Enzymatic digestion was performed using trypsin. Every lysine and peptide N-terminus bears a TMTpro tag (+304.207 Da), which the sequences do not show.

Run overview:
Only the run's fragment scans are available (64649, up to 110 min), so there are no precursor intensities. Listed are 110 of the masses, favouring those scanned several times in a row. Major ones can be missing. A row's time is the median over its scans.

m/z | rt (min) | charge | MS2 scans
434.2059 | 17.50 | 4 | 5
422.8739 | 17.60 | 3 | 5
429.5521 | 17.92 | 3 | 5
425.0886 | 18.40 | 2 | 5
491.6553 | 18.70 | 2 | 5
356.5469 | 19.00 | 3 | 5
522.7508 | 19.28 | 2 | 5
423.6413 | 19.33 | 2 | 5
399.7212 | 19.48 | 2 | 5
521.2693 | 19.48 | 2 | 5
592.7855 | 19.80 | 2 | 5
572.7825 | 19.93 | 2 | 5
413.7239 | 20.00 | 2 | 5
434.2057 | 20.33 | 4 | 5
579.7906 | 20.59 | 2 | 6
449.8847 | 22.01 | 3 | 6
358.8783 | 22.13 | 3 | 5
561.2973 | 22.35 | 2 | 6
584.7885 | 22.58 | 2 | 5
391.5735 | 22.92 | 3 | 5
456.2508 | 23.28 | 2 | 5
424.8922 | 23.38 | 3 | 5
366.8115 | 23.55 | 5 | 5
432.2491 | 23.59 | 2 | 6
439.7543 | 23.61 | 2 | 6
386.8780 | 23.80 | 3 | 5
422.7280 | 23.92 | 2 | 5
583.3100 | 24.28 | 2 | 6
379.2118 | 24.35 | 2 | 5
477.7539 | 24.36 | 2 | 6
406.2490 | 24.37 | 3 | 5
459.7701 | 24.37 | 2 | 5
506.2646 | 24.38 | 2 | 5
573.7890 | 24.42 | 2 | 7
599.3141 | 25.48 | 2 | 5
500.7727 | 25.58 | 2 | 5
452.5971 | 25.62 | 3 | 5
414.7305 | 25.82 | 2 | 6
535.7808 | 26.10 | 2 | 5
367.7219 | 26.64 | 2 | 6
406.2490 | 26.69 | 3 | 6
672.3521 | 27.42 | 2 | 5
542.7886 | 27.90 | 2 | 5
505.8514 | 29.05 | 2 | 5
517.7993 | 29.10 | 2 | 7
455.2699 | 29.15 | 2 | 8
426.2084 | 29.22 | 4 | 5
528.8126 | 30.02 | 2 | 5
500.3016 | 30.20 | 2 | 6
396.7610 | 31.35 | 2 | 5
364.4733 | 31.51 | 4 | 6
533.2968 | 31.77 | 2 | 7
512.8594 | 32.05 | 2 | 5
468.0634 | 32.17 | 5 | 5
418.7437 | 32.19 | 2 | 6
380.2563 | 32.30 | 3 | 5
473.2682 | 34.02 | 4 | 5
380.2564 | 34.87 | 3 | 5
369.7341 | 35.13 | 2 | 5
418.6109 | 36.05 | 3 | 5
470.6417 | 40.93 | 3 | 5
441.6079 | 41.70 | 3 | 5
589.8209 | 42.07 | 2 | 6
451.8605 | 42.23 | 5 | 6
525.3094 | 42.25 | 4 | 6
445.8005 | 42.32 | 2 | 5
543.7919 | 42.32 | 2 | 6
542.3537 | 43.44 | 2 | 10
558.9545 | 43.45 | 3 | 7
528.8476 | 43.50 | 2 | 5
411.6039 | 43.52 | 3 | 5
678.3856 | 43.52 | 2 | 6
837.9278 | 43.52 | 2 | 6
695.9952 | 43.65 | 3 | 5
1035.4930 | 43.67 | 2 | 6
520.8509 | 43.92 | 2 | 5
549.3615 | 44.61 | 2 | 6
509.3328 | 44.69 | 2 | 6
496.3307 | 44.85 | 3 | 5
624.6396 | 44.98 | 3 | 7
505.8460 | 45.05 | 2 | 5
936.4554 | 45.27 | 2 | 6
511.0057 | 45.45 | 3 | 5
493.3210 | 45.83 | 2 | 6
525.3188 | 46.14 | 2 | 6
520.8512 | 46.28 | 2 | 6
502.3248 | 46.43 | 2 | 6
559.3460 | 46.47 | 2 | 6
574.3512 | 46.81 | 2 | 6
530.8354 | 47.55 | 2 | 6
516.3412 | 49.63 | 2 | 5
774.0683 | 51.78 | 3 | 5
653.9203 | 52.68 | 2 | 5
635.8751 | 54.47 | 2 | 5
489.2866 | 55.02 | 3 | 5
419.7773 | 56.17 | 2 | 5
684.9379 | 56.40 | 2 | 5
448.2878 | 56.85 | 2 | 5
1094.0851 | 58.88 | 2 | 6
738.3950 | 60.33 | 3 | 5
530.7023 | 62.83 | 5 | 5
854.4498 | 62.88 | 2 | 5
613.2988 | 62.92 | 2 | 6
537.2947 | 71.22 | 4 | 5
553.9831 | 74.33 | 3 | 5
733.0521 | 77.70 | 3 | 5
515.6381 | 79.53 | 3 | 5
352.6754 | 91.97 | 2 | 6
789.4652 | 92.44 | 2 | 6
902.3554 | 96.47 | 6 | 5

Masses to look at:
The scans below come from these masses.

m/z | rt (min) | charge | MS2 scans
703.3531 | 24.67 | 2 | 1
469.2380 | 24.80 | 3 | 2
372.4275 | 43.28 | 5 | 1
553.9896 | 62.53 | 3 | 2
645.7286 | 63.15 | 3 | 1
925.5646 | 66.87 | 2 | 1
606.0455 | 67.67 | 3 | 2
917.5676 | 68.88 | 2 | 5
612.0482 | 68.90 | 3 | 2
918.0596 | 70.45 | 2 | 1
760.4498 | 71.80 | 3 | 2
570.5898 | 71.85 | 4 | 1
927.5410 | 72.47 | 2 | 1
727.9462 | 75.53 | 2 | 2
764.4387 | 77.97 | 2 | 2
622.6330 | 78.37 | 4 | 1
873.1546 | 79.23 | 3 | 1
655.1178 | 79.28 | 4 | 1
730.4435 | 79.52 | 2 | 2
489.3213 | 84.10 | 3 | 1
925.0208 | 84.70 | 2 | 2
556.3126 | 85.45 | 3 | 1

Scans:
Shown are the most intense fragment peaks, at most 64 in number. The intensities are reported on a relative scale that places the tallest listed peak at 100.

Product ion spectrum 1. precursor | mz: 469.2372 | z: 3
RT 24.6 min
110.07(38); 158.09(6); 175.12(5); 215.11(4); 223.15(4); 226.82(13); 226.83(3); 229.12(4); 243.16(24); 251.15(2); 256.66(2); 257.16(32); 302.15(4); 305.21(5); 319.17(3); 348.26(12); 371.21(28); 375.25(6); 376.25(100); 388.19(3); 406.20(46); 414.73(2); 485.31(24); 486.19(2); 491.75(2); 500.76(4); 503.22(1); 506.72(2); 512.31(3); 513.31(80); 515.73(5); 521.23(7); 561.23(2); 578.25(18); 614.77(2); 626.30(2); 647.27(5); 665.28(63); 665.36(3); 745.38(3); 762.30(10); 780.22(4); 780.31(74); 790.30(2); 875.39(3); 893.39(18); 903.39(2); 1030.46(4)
Peptide matches:
1. AHIDSGDSSGR, probability 99%
Peak annotations: 110.07: immonium H; 158.09: y1-NH3; 175.12: y1; 215.11: y2-NH3; 223.15: internal HI-CO; 229.12: internal ID; 251.15: internal HI; 257.16: b2²⁺; 302.15: y3-NH3; 305.21: tag ion; 319.17: y3; 348.26: a1; 371.21: b4²⁺; 376.25: b1; 388.19: y4-H2O; 406.20: y4; 414.73: b5²⁺; 485.31: a2; 491.75: b7-H2O²⁺; 500.76: b7²⁺; 503.22: y5-H2O; 506.72: y10-H2O²⁺; 513.31: b2; 515.73: y10²⁺; 521.23: y5; 561.23: y6-NH3; 578.25: y6; 647.27: y7-H2O; 665.28: y7; 762.30: y8-H2O; 780.31: y8; 875.39: y9-H2O; 893.39: y9; 1030.46: y10

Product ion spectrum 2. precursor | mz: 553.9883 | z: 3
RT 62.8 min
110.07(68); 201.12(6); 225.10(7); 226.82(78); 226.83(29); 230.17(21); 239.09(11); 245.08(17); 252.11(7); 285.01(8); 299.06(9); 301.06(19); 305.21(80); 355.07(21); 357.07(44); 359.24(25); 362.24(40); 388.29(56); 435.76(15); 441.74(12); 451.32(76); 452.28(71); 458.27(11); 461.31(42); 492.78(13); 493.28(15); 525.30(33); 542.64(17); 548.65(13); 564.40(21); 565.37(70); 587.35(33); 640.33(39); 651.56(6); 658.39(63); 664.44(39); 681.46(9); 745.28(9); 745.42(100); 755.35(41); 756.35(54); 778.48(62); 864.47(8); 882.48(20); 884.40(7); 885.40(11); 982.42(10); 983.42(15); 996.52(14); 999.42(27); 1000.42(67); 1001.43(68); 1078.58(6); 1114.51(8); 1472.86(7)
Peptide matches:
1. FIVNHSAVEALR, probability 99%
Peak annotations: 110.07: immonium H; 305.21: tag ion; 359.24: y3; 441.74: y8²⁺; 452.28: b1; 458.27: b5²⁺; 492.78: b6-H2O²⁺; 493.28: b6-NH3²⁺; 565.37: b2; 587.35: y5; 658.39: y6; 664.44: b3; 745.42: y7; 778.48: b4; 864.47: y8-H2O; 882.48: y8; 996.52: y9

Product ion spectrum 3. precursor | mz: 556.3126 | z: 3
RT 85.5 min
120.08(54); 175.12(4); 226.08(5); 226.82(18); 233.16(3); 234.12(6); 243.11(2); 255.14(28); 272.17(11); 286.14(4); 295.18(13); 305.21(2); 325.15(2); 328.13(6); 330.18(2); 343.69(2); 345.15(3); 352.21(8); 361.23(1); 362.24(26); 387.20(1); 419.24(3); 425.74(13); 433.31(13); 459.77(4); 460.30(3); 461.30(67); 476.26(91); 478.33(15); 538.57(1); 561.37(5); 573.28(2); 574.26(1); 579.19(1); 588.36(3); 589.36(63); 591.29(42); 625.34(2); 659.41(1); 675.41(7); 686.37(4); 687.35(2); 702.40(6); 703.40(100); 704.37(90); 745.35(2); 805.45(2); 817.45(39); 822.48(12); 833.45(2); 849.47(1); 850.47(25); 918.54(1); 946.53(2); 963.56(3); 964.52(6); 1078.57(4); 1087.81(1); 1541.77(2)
Peptide matches:
1. GVQNFILDGFPR, probability 99%
Peak annotations: 120.08: immonium F; 175.12: y1; 243.11: internal QN; 255.14: y2-NH3; 272.17: y2; 286.14: internal LDG; 305.21: tag ion; 362.24: b1; 419.24: y3; 433.31: a2; 461.30: b2; 476.26: y4; 561.37: a3; 573.28: y5-H2O; 574.26: y5-NH3; 589.36: b3; 591.29: y5; 675.41: a4; 686.37: b4-NH3; 687.35: y6-NH3; 703.40: b4; 704.37: y6; 817.45: y7; 822.48: a5; 833.45: b5-NH3; 850.47: b5; 946.53: b6-NH3; 963.56: b6; 964.52: y8; 1078.57: y9

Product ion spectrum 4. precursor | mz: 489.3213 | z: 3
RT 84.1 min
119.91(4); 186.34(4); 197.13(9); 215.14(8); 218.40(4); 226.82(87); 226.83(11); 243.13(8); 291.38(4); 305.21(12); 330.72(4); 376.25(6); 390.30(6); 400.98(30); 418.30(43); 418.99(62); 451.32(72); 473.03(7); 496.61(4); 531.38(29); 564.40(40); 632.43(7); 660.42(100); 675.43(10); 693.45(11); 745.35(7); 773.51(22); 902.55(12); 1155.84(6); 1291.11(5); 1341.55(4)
Peptide matches:
1. ILEIELK, probability 99%
Peak annotations: 215.14: internal LE-CO; 243.13: internal LE; 305.21: tag ion; 390.30: a1; 418.30: b1; 451.32: y1; 531.38: b2; 564.40: y2; 632.43: a3; 660.42: b3; 675.43: y3-H2O; 693.45: y3; 773.51: b4; 902.55: b5

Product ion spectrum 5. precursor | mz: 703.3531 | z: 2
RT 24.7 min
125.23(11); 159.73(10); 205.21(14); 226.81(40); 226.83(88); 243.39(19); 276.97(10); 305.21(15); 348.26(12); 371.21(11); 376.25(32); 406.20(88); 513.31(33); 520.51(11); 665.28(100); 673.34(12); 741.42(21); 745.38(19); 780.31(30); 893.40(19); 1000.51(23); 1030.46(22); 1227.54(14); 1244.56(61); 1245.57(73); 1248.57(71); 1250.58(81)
The same neutral mass as scan 1, in a different charge state and at about the same time. The peaks in common include that scan's b1, b2, y4, y7, y8, y9 and y10.
Peptide matches:
1. AHIDSGDSSGR, probability 99%
Peak annotations: 305.21: tag ion; 348.26: a1; 376.25: b1; 406.20: y4; 513.31: b2; 665.28: y7; 741.42: b4; 780.31: y8; 893.40: y9; 1000.51: b7; 1030.46: y10

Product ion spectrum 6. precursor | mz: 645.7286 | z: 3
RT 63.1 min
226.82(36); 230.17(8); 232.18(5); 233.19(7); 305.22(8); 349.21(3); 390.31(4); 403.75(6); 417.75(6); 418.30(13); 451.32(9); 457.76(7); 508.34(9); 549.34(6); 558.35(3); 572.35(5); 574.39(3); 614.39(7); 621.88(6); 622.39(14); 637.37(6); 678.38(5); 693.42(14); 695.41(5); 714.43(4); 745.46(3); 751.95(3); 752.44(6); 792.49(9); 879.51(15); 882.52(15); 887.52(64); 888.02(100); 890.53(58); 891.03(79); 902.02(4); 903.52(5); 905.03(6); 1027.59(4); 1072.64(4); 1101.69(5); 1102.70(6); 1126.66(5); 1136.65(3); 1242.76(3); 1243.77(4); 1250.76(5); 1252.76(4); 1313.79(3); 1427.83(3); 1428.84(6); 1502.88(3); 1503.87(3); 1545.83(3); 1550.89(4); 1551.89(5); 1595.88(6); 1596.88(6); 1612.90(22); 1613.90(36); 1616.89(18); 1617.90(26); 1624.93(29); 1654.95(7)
Peptide matches:
1. LMERPIVVANGK, probability 99%
Peak annotations: 305.22: tag ion; 390.31: a1; 417.75: b4²⁺; 418.30: b1; 451.32: y1; 457.76: b5-NH3²⁺; 508.34: y2; 549.34: b2; 572.35: b7²⁺; 621.88: b8²⁺; 622.39: y3; 678.38: b3; 693.42: y4; 714.43: b10²⁺; 792.49: y5; 1027.59: b6-NH3; 1101.69: y8; 1102.70: y8 isotope; 1126.66: b7-NH3; 1242.76: b8; 1243.77: b8 isotope; 1313.79: b9; 1427.83: b10

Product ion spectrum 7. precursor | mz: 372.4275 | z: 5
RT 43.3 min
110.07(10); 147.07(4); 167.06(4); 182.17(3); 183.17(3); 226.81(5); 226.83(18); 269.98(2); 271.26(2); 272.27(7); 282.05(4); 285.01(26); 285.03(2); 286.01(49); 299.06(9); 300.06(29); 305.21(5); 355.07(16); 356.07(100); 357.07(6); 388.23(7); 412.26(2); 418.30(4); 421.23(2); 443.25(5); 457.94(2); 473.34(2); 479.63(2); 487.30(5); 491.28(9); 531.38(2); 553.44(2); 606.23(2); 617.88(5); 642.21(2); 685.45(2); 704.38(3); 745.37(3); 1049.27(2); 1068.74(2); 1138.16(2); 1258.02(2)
Peptide matches:
1. LLHRPLAEHVVNR, probability 50%
2. none of these, probability 50%
Peak annotations: 110.07: immonium H; 305.21: tag ion; 388.23: y3; 412.26: b8³⁺; 418.30: b1; 443.25: y11³⁺; 457.94: b9³⁺; 487.30: y4; 531.38: b2; 617.88: b8²⁺

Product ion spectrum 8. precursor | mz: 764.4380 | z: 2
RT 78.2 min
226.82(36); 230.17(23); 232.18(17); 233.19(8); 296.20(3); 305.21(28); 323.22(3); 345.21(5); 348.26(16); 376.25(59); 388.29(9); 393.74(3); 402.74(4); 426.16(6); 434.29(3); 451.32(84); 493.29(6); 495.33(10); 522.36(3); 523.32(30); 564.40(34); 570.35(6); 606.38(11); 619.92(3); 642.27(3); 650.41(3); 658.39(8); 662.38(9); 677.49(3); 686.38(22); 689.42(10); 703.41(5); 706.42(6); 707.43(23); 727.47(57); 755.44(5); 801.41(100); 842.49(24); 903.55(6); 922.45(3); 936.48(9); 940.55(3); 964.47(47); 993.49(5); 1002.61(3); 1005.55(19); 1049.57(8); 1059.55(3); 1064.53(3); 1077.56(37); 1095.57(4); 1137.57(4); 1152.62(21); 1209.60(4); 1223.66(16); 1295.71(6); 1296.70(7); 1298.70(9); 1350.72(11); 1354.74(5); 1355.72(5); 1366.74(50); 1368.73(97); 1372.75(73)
Peptide matches:
1. AFYDYLK, probability 99%
Peak annotations: 305.21: tag ion; 348.26: a1; 376.25: b1; 426.16: internal FYD; 434.29: y1-NH3; 451.32: y1; 495.33: a2; 523.32: b2; 564.40: y2; 658.39: a3; 686.38: b3; 727.47: y3; 755.44: p-H2O²⁺; 801.41: b4; 842.49: y4; 936.48: a5; 964.47: b5; 1005.55: y5; 1049.57: a6; 1059.55: b6-H2O; 1077.56: b6; 1152.62: y6

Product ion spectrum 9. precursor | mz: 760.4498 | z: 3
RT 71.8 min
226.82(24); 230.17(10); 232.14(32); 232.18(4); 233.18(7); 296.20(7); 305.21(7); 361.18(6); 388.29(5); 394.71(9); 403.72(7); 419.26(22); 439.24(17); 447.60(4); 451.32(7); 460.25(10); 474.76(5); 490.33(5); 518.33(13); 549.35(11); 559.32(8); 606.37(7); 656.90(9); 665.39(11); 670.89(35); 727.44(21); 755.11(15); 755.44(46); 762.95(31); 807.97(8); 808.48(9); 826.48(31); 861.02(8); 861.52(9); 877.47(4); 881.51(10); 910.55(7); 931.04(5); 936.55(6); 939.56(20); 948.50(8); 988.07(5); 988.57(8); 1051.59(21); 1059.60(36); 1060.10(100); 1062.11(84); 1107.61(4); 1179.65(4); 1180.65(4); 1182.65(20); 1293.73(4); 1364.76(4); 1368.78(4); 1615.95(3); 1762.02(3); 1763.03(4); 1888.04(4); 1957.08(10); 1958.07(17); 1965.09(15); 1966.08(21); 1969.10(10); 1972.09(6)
Peptide matches:
1. NVFKNEIAPVVVEGR, probability 99%
Peak annotations: 232.14: y2; 296.20: internal PVV; 305.21: tag ion; 361.18: y3; 419.26: b1; 460.25: y4; 490.33: a2; 518.33: b2; 549.35: b4²⁺; 559.32: y5; 606.37: b5²⁺; 665.39: b3; 670.89: b6²⁺; 727.44: b7²⁺; 755.44: y7; 762.95: b8²⁺; 807.97: y12²⁺; 808.48: y12²⁺ isotope; 826.48: y8; 861.02: b10²⁺; 861.52: b10²⁺ isotope; 881.51: y13²⁺; 910.55: b11²⁺; 931.04: y14²⁺; 939.56: y9; 1182.65: y11; 1762.02: y13; 1763.03: y13 isotope

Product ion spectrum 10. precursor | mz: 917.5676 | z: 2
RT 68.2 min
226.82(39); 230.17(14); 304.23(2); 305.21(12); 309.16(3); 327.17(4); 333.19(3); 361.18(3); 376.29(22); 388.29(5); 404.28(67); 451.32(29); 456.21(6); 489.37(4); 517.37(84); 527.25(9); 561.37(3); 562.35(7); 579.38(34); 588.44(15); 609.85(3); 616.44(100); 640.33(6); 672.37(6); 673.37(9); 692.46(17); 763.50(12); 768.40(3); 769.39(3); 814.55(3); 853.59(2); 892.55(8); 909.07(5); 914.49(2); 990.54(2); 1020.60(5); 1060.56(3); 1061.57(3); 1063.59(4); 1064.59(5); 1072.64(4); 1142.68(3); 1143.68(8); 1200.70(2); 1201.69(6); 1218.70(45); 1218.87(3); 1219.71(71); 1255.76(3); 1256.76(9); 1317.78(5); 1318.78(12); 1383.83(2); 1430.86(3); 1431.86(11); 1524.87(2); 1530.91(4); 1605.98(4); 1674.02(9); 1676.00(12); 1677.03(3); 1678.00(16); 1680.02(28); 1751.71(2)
Peptide matches:
1. VLVPTQEAIQK, probability 99%
Peak annotations: 305.21: tag ion; 309.16: internal PTQ-H2O; 327.17: internal PTQ; 376.29: a1; 404.28: b1; 451.32: y1; 456.21: internal PTQE; 489.37: a2; 517.37: b2; 527.25: internal PTQEA; 561.37: y2-H2O; 562.35: y2-NH3; 579.38: y2; 588.44: a3; 609.85: y8²⁺; 616.44: b3; 640.33: internal PTQEAI; 692.46: y3; 763.50: y4; 892.55: y5; 1020.60: y6; 1142.68: b8; 1200.70: y8-H2O; 1218.70: y8; 1255.76: b9; 1383.83: b10; 1430.86: y10

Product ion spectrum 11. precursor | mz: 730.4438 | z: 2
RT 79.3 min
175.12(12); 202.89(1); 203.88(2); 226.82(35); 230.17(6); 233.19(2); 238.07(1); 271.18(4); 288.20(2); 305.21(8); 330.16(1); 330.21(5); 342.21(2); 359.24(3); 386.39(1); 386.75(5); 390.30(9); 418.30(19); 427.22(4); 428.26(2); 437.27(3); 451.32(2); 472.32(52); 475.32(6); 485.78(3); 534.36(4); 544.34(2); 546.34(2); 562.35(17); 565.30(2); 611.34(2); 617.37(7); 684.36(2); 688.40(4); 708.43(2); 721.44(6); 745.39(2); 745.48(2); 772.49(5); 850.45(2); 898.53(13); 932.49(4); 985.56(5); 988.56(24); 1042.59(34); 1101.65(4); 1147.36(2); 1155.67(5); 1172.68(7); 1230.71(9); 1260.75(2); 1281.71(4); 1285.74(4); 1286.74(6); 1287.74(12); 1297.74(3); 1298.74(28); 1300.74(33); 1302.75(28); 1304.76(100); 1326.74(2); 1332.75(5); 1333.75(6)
Peptide matches:
1. IGSPITDLALR, probability 99%
Peak annotations: 175.12: y1; 271.18: y2-NH3; 288.20: y2; 305.21: tag ion; 330.16: internal ITD; 342.21: y3-NH3; 359.24: y3; 390.30: a1; 418.30: b1; 427.22: internal PITD; 472.32: y4; 475.32: b2; 534.36: a3; 544.34: b3-H2O; 562.35: b3; 611.34: internal PITDLA; 688.40: y6; 721.44: p-H2O²⁺; 772.49: b5; 898.53: y8; 985.56: y9; 988.56: b7; 1042.59: y10; 1101.65: b8; 1172.68: b9

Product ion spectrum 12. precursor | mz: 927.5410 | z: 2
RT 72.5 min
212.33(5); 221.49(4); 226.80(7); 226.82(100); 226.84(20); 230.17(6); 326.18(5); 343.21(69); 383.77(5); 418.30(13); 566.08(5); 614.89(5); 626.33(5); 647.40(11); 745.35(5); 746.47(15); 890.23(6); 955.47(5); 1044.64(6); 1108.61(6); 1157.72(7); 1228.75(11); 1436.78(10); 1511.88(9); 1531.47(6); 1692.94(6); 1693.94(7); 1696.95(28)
Peptide matches:
1. LTQVQLGLAPADPAR, probability 99%
Peak annotations: 326.18: y3-NH3; 343.21: y3; 418.30: b1; 626.33: y6; 647.40: b3; 746.47: b4; 1044.64: b7; 1108.61: y11; 1157.72: b8; 1228.75: b9; 1436.78: y14; 1511.88: b12

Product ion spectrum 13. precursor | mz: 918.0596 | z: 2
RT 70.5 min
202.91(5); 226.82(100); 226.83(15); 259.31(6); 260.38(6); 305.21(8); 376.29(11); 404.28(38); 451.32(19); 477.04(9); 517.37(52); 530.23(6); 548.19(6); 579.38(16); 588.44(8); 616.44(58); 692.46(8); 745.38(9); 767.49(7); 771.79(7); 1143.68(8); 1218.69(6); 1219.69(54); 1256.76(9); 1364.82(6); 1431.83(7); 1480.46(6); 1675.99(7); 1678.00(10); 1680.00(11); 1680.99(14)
Compared with scan 10, this peptide measures about 0.98 Da heavier. Shared peaks include scan 10's b1, b2, b3, y1, y2 and y3. Shifted by that mass: that scan's b9 to 1256.76, y8 to 1219.69, y10 to 1431.83.
Peptide matches:
1. VLVPTQ(deam)EAIQK, probability 90%
Peak annotations: 305.21: tag ion; 376.29: a1; 404.28: b1; 451.32: y1; 517.37: b2; 579.38: y2; 588.44: a3; 616.44: b3; 692.46: y3; 1219.69: y8; 1256.76: b9; 1431.83: y10

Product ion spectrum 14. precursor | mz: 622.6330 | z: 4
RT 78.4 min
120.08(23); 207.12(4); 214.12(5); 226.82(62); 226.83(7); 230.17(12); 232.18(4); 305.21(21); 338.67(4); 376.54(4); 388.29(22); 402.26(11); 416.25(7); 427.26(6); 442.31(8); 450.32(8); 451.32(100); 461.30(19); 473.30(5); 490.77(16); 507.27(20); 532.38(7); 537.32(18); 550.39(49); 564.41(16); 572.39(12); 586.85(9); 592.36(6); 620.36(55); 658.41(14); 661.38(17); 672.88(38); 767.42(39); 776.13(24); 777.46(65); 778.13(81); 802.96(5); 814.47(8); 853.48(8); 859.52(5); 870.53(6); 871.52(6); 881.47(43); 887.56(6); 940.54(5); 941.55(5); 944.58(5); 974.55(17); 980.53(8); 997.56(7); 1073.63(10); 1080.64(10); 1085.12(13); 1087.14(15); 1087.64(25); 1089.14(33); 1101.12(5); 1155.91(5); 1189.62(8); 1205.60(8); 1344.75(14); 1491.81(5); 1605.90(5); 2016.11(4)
Peptide matches:
1. REQLLEVGDFLKK, probability 99%
Peak annotations: 120.08: immonium F; 305.21: tag ion; 416.25: b4²⁺; 442.31: y2²⁺; 451.32: y1; 537.32: b6²⁺; 572.39: y4²⁺; 586.85: b7²⁺; 658.41: y6²⁺; 672.88: b9²⁺; 802.96: b11²⁺; 814.47: b4-NH3; 944.58: b5; 1073.63: b6; 1344.75: b9; 1491.81: b10

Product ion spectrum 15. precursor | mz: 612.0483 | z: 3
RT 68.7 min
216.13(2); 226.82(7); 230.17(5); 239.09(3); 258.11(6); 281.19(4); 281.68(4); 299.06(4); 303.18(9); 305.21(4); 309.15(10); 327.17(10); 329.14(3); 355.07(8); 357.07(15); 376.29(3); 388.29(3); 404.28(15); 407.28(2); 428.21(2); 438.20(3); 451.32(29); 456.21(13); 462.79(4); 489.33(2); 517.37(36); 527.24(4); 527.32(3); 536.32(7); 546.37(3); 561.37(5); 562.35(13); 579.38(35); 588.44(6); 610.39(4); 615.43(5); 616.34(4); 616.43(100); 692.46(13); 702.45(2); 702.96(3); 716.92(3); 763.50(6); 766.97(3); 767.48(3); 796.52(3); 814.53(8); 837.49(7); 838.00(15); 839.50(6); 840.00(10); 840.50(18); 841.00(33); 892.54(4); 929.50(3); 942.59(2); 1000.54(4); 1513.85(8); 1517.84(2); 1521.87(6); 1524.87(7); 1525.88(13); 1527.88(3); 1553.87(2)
Same neutral mass as scan 10, at another charge. The peaks in common include that scan's b1, b2, b3, y1, y2, y3, y4 and y5.
Peptide matches:
1. VLVPTQEAIQK, probability 99%
Peak annotations: 258.11: internal QE; 281.68: y2-NH3²⁺; 305.21: tag ion; 309.15: internal PTQ-H2O; 327.17: internal PTQ; 329.14: internal QEA; 376.29: a1; 404.28: b1; 451.32: y1; 456.21: internal PTQE; 517.37: b2; 527.24: internal PTQEA; 561.37: y2-H2O; 562.35: y2-NH3; 579.38: y2; 588.44: a3; 616.43: b3; 692.46: y3; 763.50: y4; 796.52: b5-H2O; 814.53: b5; 892.54: y5; 942.59: b6

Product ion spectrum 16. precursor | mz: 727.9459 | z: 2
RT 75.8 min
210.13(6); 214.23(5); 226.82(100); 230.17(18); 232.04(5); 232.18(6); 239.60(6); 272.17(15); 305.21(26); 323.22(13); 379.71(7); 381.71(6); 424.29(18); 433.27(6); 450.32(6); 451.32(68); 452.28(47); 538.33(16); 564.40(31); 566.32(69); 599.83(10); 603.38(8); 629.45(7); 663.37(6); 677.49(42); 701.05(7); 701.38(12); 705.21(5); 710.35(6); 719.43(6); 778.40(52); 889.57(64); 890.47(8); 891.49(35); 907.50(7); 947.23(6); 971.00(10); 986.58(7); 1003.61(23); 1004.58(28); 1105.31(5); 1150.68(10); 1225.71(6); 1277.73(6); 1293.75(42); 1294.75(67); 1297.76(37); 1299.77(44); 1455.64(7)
Peptide matches:
1. FNPDLLK, probability 99%
Peak annotations: 305.21: tag ion; 424.29: a1; 451.32: y1; 452.28: b1; 538.33: a2; 564.40: y2; 566.32: b2; 663.37: b3; 677.49: y3; 719.43: p-NH3²⁺; 778.40: b4; 889.57: y5; 891.49: b5; 1003.61: y6; 1004.58: b6

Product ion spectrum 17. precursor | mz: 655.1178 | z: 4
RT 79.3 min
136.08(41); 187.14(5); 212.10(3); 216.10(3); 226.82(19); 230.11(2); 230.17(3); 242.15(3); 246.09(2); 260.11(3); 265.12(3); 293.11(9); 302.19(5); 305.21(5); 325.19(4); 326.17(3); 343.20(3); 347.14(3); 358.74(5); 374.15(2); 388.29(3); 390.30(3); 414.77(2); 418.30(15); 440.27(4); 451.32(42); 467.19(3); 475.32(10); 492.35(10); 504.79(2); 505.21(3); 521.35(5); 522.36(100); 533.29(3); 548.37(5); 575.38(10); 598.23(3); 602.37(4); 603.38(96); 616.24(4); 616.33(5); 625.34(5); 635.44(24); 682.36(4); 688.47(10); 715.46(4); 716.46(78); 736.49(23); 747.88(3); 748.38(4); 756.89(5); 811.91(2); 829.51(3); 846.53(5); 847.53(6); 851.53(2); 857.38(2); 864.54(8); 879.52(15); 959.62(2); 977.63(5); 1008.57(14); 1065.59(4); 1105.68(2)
Peptide matches:
1. IGQIYEGTTNMQLQTIAK, probability 99%
Peak annotations: 136.08: immonium Y; 212.10: internal QT-H2O; 216.10: internal TN; 230.11: internal QT; 242.15: internal QI; 246.09: internal NM; 260.11: internal MQ; 265.12: internal YE-CO; 293.11: internal YE; 305.21: tag ion; 325.19: internal LQT-H2O; 343.20: internal LQT; 347.14: internal TNM; 374.15: internal NMQ; 390.30: a1; 418.30: b1; 451.32: y1; 475.32: b2; 522.36: y2; 575.38: a3; 603.38: b3; 635.44: y3; 688.47: a4; 716.46: b4; 736.49: y4; 846.53: y5-H2O; 847.53: y5-NH3; 851.53: a5; 864.54: y5; 879.52: b5; 959.62: y6-H2O; 977.63: y6; 1008.57: b6; 1065.59: b7; 1105.68: y7

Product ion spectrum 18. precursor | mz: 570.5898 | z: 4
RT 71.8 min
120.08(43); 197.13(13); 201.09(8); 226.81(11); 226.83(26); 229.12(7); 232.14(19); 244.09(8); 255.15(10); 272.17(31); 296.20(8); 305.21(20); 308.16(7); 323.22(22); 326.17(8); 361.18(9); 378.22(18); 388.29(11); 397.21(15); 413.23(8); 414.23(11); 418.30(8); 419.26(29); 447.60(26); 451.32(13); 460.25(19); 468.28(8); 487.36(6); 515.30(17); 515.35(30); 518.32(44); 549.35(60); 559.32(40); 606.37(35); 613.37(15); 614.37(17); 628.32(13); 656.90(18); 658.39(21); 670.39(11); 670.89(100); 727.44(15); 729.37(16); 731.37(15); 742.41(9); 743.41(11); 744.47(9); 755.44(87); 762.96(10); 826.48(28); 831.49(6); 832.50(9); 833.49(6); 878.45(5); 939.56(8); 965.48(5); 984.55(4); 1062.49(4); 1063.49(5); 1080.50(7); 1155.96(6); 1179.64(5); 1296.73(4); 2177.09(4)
Same neutral mass as scan 9, in a different charge state and at about the same time. Recurring here: that scan's b8²⁺, y2, y3, y4, y5, y7, y8 and y9.
Peptide matches:
1. NVFKNEIAPVVVEGR, probability 99%
Peak annotations: 120.08: immonium F; 197.13: internal PV; 229.12: internal VE; 232.14: y2; 244.09: internal NE; 296.20: internal PVV; 305.21: tag ion; 361.18: y3; 378.22: y7²⁺; 419.26: b1; 460.25: y4; 518.32: b2; 549.35: b4²⁺; 559.32: y5; 606.37: b5²⁺; 658.39: y6; 670.89: b6²⁺; 727.44: b7²⁺; 755.44: y7; 762.96: b8²⁺; 826.48: y8; 939.56: y9

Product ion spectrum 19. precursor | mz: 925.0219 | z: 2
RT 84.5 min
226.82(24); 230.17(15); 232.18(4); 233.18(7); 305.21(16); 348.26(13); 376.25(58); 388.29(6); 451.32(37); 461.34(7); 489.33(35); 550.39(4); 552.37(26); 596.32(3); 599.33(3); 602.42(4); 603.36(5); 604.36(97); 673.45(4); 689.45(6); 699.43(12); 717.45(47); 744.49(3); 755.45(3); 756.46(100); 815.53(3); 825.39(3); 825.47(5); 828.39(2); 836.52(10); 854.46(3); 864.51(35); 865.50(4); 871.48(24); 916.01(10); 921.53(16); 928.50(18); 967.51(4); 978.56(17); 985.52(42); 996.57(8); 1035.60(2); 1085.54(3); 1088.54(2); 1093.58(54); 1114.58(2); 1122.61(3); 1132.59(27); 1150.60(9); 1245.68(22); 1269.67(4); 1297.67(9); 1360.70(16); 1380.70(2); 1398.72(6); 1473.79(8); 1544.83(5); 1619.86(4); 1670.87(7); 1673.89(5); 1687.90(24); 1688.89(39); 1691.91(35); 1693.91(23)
Peptide matches:
1. AIDLFGGN(deam)GFTK, probability 99%
Peak annotations: 305.21: tag ion; 348.26: a1; 376.25: b1; 451.32: y1; 461.34: a2; 489.33: b2; 552.37: y2; 604.36: b3; 689.45: a4; 699.43: y3; 717.45: b4; 756.46: y4; 836.52: a5; 854.46: y5-NH3; 864.51: b5; 871.48: y5; 916.01: p-H2O²⁺; 921.53: b6; 928.50: y6; 967.51: y7-H2O; 978.56: b7; 985.52: y7; 1093.58: b8; 1114.58: y8-H2O; 1122.61: a9; 1132.59: y8; 1150.60: b9; 1245.68: y9; 1269.67: a10; 1297.67: b10; 1360.70: y10; 1380.70: b11-H2O; 1398.72: b11; 1473.79: y11

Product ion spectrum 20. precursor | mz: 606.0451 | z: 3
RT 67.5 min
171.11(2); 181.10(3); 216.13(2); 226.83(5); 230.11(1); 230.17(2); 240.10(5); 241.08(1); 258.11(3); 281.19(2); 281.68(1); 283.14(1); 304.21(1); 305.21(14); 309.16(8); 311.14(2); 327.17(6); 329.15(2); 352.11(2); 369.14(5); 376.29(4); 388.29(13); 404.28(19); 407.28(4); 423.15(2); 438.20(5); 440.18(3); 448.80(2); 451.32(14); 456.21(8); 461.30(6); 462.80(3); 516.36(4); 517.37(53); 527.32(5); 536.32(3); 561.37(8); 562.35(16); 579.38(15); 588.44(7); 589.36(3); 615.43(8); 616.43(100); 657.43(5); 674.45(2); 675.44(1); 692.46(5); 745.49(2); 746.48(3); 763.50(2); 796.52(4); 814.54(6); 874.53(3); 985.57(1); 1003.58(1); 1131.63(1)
Compared with scan 10, this peptide measures about 18.01 Da lighter. Recurring here: that scan's b1, b2, b3, y1, y2, y3 and y4. Shifted by that mass: scan 10's y5 to 874.53.
Peptide matches:
1. VLVPTQE(-h2o)AIQK, probability 55%
2. VLVPT(-h2o)QEAIQK, probability 25%
3. none of these, probability 20%
The fragments leave the site open.
Peak annotations (first sequence): 230.11: internal TQ; 240.10: internal QE(-h2o); 281.68: y2-NH3²⁺; 305.21: tag ion; 309.16: internal PTQ-H2O; 311.14: internal QE(-h2o)A; 327.17: internal PTQ; 376.29: a1; 404.28: b1; 438.20: internal PTQE(-h2o); 451.32: y1; 517.37: b2; 561.37: y2-H2O; 562.35: y2-NH3; 579.38: y2; 588.44: a3; 616.43: b3; 674.45: y3-H2O; 675.44: y3-NH3; 692.46: y3; 745.49: y4-H2O; 746.48: y4-NH3; 763.50: y4; 796.52: b5-H2O; 814.54: b5; 874.53: y5; 985.57: y6-NH3

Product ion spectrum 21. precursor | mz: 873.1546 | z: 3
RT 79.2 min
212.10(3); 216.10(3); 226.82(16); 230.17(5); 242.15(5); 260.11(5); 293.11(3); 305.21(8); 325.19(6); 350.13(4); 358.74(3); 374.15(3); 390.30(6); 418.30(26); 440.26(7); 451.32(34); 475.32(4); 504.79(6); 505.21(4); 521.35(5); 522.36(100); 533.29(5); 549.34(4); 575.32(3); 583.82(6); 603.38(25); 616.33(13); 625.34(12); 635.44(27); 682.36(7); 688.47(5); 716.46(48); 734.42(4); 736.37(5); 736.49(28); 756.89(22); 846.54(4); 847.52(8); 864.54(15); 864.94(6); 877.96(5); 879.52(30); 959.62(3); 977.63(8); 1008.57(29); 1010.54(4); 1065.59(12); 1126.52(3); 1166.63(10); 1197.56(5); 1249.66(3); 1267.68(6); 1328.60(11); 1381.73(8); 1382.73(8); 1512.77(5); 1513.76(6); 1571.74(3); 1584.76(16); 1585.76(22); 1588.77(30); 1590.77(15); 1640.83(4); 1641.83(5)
The same neutral mass as scan 17, at another charge and at about the same time. The peaks in common include scan 17's b6, b7, y1, y2, y3, y4, y5 and y6.
Peptide matches:
1. IGQIYEGTTNMQLQTIAK, probability 99%
Peak annotations: 216.10: internal TN; 242.15: internal QI; 260.11: internal MQ; 293.11: internal YE; 305.21: tag ion; 350.13: internal YEG; 374.15: internal NMQ; 390.30: a1; 418.30: b1; 451.32: y1; 475.32: b2; 522.36: y2; 603.38: b3; 635.44: y3; 688.47: a4; 716.46: b4; 736.49: y4; 846.54: y5-H2O; 847.52: y5-NH3; 864.54: y5; 879.52: b5; 959.62: y6-H2O; 977.63: y6; 1008.57: b6; 1065.59: b7; 1166.63: b8; 1249.66: b9-H2O; 1267.68: b9; 1381.73: b10; 1382.73: b10 isotope; 1512.77: b11; 1513.76: b11 isotope; 1640.83: b12; 1641.83: b12 isotope

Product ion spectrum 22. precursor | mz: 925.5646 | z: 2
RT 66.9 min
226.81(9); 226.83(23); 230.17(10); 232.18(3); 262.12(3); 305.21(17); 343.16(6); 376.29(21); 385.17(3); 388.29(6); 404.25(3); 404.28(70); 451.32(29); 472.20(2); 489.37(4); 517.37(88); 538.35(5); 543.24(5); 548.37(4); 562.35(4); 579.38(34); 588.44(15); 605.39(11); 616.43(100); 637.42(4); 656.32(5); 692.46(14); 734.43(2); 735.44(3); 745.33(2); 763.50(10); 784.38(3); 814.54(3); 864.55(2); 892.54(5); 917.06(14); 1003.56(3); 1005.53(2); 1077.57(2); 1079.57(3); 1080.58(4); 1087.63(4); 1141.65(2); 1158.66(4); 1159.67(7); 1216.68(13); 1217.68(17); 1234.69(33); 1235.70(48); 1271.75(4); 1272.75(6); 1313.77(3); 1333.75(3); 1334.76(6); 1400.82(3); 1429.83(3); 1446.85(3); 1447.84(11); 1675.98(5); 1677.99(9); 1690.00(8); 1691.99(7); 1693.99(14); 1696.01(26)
Against scan 15, the neutral mass is about 15.99 Da heavier. Recurring here: that scan's b1, b2, b3, y1, y2, y3, y4 and y5.
Peptide matches:
1. VLVP(ox)TQEAIQK, probability 70%
2. none of these, probability 30%
Peak annotations: 305.21: tag ion; 343.16: internal P(ox)TQ; 376.29: a1; 404.28: b1; 451.32: y1; 472.20: internal P(ox)TQE; 489.37: a2; 517.37: b2; 543.24: internal P(ox)TQEA; 562.35: y2-NH3; 579.38: y2; 588.44: a3; 616.43: b3; 656.32: internal P(ox)TQEAI; 692.46: y3; 763.50: y4; 892.54: y5; 917.06: p-NH3²⁺; 1003.56: y6-NH3; 1087.63: b7; 1141.65: b8-NH3; 1158.66: b8; 1216.68: y8-H2O; 1217.68: y8-H2O isotope; 1234.69: y8; 1235.70: y8 isotope; 1271.75: b9; 1272.75: b9 isotope; 1333.75: y9; 1429.83: y10-NH3; 1446.85: y10

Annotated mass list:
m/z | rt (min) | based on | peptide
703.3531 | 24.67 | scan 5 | AHIDSGDSSGR
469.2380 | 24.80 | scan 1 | AHIDSGDSSGR
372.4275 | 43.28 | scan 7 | LLHRPLAEHVVNR (only a guess)
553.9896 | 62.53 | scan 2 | FIVNHSAVEALR
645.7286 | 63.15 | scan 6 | LMERPIVVANGK
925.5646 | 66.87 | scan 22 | VLVP(ox)TQEAIQK (uncertain)
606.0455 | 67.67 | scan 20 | VLVPTQE(-h2o)AIQK (uncertain)
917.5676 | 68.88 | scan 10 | VLVPTQEAIQK
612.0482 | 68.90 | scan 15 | VLVPTQEAIQK
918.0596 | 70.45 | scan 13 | VLVPTQ(deam)EAIQK
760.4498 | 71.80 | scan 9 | NVFKNEIAPVVVEGR
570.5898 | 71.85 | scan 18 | NVFKNEIAPVVVEGR
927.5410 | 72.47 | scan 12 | LTQVQLGLAPADPAR
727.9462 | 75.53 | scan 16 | FNPDLLK
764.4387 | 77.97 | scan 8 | AFYDYLK
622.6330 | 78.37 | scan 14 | REQLLEVGDFLKK
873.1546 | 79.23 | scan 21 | IGQIYEGTTNMQLQTIAK
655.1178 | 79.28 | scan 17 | IGQIYEGTTNMQLQTIAK
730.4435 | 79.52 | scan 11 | IGSPITDLALR
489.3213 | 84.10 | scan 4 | ILEIELK
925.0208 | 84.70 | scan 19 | AIDLFGGN(deam)GFTK
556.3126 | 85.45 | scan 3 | GVQNFILDGFPR